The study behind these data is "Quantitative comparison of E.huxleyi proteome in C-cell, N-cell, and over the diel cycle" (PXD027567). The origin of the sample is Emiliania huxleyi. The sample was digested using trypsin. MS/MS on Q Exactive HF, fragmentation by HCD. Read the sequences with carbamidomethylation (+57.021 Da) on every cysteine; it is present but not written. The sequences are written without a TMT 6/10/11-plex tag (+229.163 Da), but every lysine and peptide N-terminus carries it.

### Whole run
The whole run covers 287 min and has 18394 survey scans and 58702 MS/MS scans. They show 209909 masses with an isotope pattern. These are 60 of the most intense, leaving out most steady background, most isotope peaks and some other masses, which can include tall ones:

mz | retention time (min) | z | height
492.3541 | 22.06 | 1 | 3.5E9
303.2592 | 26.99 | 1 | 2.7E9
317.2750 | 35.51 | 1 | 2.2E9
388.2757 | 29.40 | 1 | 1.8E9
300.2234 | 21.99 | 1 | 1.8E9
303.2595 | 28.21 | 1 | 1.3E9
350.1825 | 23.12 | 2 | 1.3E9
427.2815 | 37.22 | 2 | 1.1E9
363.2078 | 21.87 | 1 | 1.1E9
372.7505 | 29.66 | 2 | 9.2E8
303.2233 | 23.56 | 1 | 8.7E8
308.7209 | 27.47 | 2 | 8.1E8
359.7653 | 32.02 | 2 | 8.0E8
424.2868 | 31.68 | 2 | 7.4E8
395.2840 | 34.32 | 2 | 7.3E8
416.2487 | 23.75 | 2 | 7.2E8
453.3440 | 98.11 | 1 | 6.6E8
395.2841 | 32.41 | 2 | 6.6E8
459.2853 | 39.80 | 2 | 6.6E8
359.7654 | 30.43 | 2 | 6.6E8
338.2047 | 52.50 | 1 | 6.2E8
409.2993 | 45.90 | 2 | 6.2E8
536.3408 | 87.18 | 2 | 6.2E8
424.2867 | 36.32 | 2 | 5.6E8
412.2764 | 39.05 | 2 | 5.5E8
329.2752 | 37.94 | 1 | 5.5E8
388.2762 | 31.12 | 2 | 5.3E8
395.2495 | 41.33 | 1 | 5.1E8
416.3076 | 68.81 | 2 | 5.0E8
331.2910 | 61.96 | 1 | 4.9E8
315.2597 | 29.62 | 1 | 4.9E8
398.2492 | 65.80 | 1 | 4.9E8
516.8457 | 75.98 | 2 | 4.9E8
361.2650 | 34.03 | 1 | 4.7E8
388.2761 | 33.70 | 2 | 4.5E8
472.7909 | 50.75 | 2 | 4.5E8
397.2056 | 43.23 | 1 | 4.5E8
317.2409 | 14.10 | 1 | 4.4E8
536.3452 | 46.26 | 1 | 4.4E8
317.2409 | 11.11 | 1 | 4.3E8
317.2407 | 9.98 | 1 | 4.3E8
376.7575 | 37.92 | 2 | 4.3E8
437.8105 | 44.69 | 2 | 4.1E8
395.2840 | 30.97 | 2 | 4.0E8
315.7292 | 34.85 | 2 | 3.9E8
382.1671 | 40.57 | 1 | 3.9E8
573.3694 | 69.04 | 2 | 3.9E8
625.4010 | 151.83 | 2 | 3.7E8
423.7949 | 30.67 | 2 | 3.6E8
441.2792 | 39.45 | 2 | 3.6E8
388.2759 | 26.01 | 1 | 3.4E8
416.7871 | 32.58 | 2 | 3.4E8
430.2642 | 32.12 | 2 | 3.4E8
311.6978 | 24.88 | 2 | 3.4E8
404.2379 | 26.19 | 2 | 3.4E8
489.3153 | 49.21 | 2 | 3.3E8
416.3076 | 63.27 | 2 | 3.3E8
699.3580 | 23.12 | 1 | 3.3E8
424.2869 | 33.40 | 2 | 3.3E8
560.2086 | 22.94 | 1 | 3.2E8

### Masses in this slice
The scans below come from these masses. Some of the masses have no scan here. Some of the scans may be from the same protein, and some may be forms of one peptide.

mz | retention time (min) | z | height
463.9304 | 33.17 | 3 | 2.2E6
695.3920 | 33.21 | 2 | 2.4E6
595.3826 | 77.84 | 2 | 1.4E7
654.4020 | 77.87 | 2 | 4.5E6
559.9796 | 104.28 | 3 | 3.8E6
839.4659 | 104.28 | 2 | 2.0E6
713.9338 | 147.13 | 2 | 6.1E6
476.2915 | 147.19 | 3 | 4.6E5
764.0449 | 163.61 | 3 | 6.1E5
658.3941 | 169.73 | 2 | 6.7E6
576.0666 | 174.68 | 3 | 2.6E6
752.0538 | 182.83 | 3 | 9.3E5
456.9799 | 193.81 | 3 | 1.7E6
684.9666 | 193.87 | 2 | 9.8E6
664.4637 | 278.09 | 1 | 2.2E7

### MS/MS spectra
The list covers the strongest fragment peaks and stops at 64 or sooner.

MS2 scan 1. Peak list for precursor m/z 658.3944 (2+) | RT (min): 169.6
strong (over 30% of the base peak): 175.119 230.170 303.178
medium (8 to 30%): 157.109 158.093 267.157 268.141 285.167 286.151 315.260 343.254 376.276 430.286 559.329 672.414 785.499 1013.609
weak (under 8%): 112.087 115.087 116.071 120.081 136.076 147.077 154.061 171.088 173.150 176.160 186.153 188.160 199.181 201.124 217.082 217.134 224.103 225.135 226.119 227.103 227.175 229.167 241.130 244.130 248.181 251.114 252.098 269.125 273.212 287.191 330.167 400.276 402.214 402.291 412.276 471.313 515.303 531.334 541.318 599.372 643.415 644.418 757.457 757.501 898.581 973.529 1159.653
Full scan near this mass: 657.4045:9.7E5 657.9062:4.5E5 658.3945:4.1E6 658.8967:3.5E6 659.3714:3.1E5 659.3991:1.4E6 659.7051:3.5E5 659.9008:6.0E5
Ranked matches:
1) LSELLLDQR - 99%
Assignments: y2 303.178; cleaved tag 230.170; y1 175.119; b3 559.329; y2-NH3 286.151; b4 672.414; b1 343.254; a1 315.260; b5 785.499; y1-NH3 158.093; b7 1013.609; y2-H2O 285.167; b2 430.286; y1-H2O 157.109; a3 531.334; imm R-NH3 112.087; a4 644.418; internal SEL 330.167; internal SE 217.082; a2 402.291; y8 973.529; internal LL-CO 199.181; internal LL 227.175; b3-H2O 541.318; b6 898.581; a5 757.501; y6 757.457; b2-H2O 412.276

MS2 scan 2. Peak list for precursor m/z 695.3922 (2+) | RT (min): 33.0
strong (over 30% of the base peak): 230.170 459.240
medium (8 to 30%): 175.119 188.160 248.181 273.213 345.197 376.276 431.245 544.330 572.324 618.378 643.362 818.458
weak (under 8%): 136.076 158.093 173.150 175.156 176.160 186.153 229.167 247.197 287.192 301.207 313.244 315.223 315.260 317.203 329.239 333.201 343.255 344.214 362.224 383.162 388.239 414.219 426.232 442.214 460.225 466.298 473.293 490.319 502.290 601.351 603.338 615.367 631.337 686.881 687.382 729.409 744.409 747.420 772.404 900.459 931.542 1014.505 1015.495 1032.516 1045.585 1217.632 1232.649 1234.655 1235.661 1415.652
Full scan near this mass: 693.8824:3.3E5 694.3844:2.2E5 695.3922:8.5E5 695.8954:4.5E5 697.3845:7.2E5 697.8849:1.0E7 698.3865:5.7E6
Ranked matches:
1) DNIAEQNK - 99%
Assignments: cleaved tag 230.170; b2 459.240; b1 345.197; a3 544.330; y1 376.276; b3 572.324; b4 643.362; a2 431.245; y3 618.378; y5 818.458; b5 772.404; y2 490.319; a1 317.203; precursor-NH3²⁺ isotope 687.382; y7 1045.585; y3-NH3 601.351; y4 747.420; y2-NH3 473.293; precursor-NH3²⁺ 686.881; b6 900.459; a4 615.367; a5 744.409; b2-NH3 442.214; b7 1014.505; y4-H2O 729.409; y6 931.542

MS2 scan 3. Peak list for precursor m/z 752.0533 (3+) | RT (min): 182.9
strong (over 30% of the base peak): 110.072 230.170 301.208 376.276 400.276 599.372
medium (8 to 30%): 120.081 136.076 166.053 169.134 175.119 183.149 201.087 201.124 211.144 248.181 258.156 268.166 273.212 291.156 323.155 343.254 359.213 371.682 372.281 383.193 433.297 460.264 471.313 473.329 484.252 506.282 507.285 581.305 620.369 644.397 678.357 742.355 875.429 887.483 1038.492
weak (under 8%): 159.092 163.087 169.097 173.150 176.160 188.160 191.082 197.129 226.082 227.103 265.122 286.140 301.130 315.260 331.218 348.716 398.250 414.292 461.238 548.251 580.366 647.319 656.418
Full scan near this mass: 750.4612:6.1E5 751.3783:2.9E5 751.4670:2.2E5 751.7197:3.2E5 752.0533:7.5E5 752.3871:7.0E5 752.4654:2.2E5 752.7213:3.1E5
Ranked matches:
1) AVPFNEPLGDLEPPPEM[+15.9949]R at M+1 - 70%
Assignments: cleaved tag 230.170; b2 400.276; b1 301.208; y6-CH4SO 678.357; imm F 120.081; internal PLGD 383.193; y1 175.119; y5²⁺ 323.155; internal PLG 268.166; y2-CH4SO 258.156; a1 273.212; a2 372.281; y5-CH4SO²⁺ 291.156; y4-CH4SO 484.252; b6 887.483; b4 644.397; y5-CH4SO 581.305; y6 742.355; y6²⁺ 371.682; y4 548.251; internal LGD 286.140

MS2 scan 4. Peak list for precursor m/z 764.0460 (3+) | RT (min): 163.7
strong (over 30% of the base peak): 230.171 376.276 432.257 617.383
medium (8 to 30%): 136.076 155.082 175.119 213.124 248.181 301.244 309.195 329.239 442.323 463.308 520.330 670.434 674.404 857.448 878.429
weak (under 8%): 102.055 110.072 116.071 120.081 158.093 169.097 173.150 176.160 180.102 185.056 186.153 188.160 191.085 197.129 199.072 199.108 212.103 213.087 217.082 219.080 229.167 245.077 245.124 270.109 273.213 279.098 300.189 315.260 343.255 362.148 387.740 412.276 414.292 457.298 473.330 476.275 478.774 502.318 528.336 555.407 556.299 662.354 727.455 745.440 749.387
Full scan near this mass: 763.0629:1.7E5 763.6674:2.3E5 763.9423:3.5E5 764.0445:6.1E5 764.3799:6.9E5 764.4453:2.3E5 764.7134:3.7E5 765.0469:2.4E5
Ranked matches:
1) VM[+15.9949]WSEYDELM[+15.9949]AGPGSK - 99%
Assignments: cleaved tag 230.171; y4 617.383; y1 376.276; b1 329.239; imm Y 136.076; y3 520.330; a1 301.244; y5 674.404; y2 463.308; y4²⁺ 309.195; b5 878.429; b2 476.275; y6 745.440; internal GPG 212.103; b3 662.354; y4-H2O²⁺ 300.189; y3-H2O 502.318; b2-CH4SO 412.276; imm E 102.055; b4 749.387

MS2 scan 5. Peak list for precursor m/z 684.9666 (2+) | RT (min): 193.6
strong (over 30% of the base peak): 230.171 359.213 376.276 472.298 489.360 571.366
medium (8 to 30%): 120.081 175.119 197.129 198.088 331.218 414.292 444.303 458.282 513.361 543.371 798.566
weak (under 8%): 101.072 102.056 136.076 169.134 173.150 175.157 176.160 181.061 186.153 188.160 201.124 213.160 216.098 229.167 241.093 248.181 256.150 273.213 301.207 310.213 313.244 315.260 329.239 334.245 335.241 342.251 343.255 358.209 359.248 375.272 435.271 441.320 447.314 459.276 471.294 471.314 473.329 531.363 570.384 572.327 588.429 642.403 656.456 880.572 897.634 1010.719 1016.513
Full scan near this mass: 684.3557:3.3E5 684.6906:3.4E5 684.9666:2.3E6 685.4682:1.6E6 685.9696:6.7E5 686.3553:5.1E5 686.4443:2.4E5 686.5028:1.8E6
Ranked matches:
1) ELVLPVLK - 99%
Assignments: cleaved tag 230.171; b2 472.298; b1 359.213; b3 571.366; y1 376.276; y2 489.360; a1 331.218; a2 444.303; a3 543.371; y5 798.566; internal PV 197.129; y3 588.429; internal VLP 310.213; internal PV-CO 169.134; y6 897.634; b6 880.572; imm E 102.056; y7 1010.719; y1-NH3 359.248; internal LV 213.160

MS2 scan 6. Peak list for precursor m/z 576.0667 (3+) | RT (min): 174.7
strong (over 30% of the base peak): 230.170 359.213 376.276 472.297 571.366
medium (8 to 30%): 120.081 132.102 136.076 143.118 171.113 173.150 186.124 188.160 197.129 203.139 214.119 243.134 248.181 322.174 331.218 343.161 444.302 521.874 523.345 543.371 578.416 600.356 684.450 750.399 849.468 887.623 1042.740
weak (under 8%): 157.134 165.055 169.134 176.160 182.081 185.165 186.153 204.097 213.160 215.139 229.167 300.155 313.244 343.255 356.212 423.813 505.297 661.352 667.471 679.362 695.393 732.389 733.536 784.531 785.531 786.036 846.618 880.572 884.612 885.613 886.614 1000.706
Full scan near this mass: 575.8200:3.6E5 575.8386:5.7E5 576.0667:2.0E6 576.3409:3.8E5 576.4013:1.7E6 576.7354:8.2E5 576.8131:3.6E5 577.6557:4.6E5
Relative to scan 5, the neutral mass is about 357.26 Da heavier. Recurring here: scan 5's b1, b2, b3, b6 and y1. Moved by the same mass: scan 5's y2 to 846.618 (y3 here).
Ranked matches:
1) ELVLPVLKK - 99%
Assignments: cleaved tag 230.170; y1 376.276; b3 571.366; b2 472.297; b1 359.213; b4 684.450; y5²⁺ 521.874; y5 1042.740; a1 331.218; y6²⁺ 578.416; a2 444.302; a3 543.371; y3²⁺ 423.813; y2 733.536; y3 846.618; internal PVLK 667.471; b6 880.572

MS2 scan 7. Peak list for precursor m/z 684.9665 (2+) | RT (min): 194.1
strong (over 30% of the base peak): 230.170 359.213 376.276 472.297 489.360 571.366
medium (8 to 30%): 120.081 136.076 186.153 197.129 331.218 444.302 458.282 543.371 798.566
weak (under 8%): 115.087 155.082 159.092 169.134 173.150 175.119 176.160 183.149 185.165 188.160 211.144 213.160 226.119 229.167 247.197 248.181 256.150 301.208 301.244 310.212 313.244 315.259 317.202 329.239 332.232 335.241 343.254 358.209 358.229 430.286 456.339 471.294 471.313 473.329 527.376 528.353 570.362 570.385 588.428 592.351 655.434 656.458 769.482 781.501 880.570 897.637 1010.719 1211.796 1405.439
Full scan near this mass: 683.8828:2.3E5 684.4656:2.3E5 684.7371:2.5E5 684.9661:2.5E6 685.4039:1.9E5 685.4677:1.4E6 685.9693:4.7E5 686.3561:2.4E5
The same precursor as scan 5. Recurring here: scan 5's b3, b6, y1, y2, y3, y5, y6 and y7.
Ranked matches:
1) ELVLPVLK - 99%
Assignments: cleaved tag 230.170; b2 472.297; b3 571.366; b1 359.213; y1 376.276; y2 489.360; a1 331.218; a3 543.371; a2 444.302; y5 798.566; internal PV 197.129; y3 588.428; internal PV-CO 169.134; internal VLP 310.212; y7 1010.719; b6 880.570; y6 897.637; internal LV 213.160; b5 781.501; internal LP 211.144; internal LP-CO 183.149; internal LV-CO 185.165

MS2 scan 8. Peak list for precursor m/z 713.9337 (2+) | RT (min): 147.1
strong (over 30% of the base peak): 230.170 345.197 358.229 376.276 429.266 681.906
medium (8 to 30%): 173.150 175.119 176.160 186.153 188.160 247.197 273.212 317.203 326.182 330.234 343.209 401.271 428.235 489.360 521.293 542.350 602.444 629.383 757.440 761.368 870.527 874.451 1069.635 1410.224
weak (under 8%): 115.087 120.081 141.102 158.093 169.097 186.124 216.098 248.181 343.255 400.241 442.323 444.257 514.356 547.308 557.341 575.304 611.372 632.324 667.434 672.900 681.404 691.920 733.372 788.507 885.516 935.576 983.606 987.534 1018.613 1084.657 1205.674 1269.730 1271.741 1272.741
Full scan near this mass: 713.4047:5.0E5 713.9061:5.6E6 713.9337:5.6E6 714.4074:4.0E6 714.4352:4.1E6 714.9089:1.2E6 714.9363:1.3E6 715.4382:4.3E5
Ranked matches:
1) QALSQLLTPAR - 99%
Assignments: cleaved tag 230.170; b1 358.229; b2 429.266; y1 175.119; a1 330.234; y3-NH3 326.182; b3 542.350; b5 757.440; y10 1069.635; b6 870.527; y3 343.209; b4 629.383; a2 401.271; y1-NH3 158.093; y4 444.257; b7 983.606; y8 885.516; b8 1084.657; b4-H2O 611.372; y5 557.341; a3 514.356

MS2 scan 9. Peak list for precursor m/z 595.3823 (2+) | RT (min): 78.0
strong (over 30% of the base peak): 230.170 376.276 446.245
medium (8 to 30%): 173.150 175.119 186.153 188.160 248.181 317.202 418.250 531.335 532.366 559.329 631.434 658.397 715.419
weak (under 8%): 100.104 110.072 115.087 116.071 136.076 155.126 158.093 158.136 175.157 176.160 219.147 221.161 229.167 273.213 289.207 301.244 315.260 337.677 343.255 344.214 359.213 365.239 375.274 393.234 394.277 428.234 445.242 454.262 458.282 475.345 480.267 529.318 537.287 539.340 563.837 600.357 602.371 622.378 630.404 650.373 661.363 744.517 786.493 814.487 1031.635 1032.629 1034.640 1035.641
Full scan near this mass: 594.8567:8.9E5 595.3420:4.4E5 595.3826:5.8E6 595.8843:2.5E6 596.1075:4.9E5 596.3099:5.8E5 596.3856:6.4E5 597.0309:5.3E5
Ranked matches:
1) SEIVGVK - 95%
Assignments: cleaved tag 230.170; b2 446.245; y1 376.276; b3 559.329; y3 532.366; b1 317.202; y4 631.434; a2 418.250; b4 658.397; b5 715.419; a3 531.335; a1 289.207; y2 475.345; b6 814.487; y5 744.517; b2-H2O 428.234; a6 786.493; a4 630.404

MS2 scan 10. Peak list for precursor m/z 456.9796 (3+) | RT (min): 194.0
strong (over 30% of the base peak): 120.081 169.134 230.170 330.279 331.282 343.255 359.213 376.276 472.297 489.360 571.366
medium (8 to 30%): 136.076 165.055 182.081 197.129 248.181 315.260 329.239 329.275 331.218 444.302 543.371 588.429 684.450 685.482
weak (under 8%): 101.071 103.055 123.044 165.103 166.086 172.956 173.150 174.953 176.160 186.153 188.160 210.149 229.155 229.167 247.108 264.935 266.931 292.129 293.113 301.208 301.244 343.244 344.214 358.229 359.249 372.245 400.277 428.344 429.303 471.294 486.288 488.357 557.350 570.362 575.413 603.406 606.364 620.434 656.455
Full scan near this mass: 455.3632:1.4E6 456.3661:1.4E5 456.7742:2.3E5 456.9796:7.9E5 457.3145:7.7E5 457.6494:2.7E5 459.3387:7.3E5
Same neutral mass as scan 7, at another charge and at about the same time. Shared peaks include that scan's b1, b2, b3, y1, y2 and y3.
Ranked matches:
1) ELVLPVLK - 99%
Assignments: cleaved tag 230.170; y2 489.360; b2 472.297; b3 571.366; internal PV-CO 169.134; y1 376.276; b1 359.213; b4 684.450; internal PV 197.129; y3 588.429; a2 444.302; a3 543.371; y4 685.482; a1 331.218; y4²⁺ 343.244; a4 656.455; y1-NH3 359.249

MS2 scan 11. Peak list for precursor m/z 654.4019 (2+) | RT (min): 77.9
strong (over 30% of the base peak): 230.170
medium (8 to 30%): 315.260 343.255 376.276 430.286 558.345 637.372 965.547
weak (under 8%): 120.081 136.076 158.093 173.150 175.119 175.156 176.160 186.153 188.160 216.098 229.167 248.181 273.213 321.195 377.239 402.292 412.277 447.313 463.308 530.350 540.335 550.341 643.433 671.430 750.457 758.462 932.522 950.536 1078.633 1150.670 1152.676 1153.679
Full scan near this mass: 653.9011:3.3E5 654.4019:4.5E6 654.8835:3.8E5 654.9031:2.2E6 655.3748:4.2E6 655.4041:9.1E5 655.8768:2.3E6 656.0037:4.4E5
Ranked matches:
1) LSQLSSSK - 99%
Assignments: cleaved tag 230.170; b1 343.255; a1 315.260; b3 558.345; y4 637.372; y1 376.276; b2 430.286; y7 965.547; y2 463.308; y3 550.341; a3 530.350; b4 671.430; y5 750.457; internal SQ 216.098; a4 643.433; b3-H2O 540.335; b5 758.462; b2-H2O 412.277; a2 402.292; b7 932.522

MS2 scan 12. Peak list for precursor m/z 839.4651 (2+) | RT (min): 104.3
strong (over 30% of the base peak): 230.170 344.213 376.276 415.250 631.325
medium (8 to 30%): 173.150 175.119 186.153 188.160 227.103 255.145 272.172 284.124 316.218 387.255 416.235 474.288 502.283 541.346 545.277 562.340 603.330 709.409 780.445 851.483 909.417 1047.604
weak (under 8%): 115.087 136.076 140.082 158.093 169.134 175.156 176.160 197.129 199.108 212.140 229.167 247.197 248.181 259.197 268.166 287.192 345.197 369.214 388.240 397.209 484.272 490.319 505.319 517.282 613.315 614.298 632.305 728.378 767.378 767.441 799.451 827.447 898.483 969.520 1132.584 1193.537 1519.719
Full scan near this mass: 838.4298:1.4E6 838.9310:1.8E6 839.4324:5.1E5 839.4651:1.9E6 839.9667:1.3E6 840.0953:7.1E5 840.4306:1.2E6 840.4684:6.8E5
Ranked matches:
1) NASEPVAAFGEK - 99%
Assignments: cleaved tag 230.170; b1 344.213; b4 631.325; y1 376.276; b2 415.250; b3 502.283; y8 1047.604; y3 562.340; a2 387.255; a4 603.330; y4 709.409; a1 316.218; a3 474.288; internal EP 227.103; y5 780.445; y6 851.483; b7 898.483; b5 728.378; b6 827.447; internal PV-CO 169.134; b4-H2O 613.315; b3-H2O 484.272; internal EP-CO 199.108; internal PVA 268.166; b4-NH3 614.298; y2 505.319; a6 799.451; b8 969.520; internal PV 197.129; internal EPVA 397.209
Probably co-isolated: GEESYNPEGIVPR [z=2] - y1 175.119; y2 272.172; b2 416.235; y5 541.346; b3 545.277; b4 632.305; y7 767.441; b6 909.417

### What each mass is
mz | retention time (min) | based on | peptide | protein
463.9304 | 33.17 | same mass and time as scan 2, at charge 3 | DNIAEQNK | Acetyl-CoA carboxylase (A0A7S3S6L0)
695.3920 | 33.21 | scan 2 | DNIAEQNK | Acetyl-CoA carboxylase (A0A7S3S6L0)
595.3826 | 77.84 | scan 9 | SEIVGVK | Acetyl-CoA carboxylase (A0A7S3S6L0)
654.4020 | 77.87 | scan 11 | LSQLSSSK | Acetyl-CoA carboxylase (A0A7S3S6L0)
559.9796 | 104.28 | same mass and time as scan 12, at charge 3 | NASEPVAAFGEK | Acetyl-CoA carboxylase (A0A7S3S6L0)
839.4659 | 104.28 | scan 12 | NASEPVAAFGEK | Acetyl-CoA carboxylase (A0A7S3S6L0)
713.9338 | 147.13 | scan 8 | QALSQLLTPAR | Acetyl-CoA carboxylase (A0A7S3S6L0)
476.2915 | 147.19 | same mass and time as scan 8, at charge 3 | QALSQLLTPAR | Acetyl-CoA carboxylase (A0A7S3S6L0)
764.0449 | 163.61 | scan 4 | VM[+15.9949]WSEYDELM[+15.9949]AGPGSK | Acetyl-CoA carboxylase (A0A7S3S6L0)
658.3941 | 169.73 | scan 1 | LSELLLDQR | Acetyl-CoA carboxylase (A0A7S3S6L0)
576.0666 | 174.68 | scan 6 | ELVLPVLKK | Acetyl-CoA carboxylase (A0A7S3S6L0)
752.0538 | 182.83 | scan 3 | AVPFNEPLGDLEPPPEM[+15.9949]R at M+1 (uncertain) | Acetyl-CoA carboxylase (A0A7S3S6L0), if the peptide is right
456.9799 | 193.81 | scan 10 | ELVLPVLK | Acetyl-CoA carboxylase (A0A7S3S6L0)
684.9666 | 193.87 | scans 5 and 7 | ELVLPVLK | Acetyl-CoA carboxylase (A0A7S3S6L0)
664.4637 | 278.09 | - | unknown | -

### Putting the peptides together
- Scans 1, 2, 4, 5, 6, 7, 8, 9, 10, 11 and 12: 9 peptides of Acetyl-CoA carboxylase (EHUX00137_LOCUS14817, A0A7S3S6L0). These scans cover residues 780-804, 811-821, 856-867, 899-905, 958-965 and 982-998 of its 2165 residues. Scan 3 may belong here too.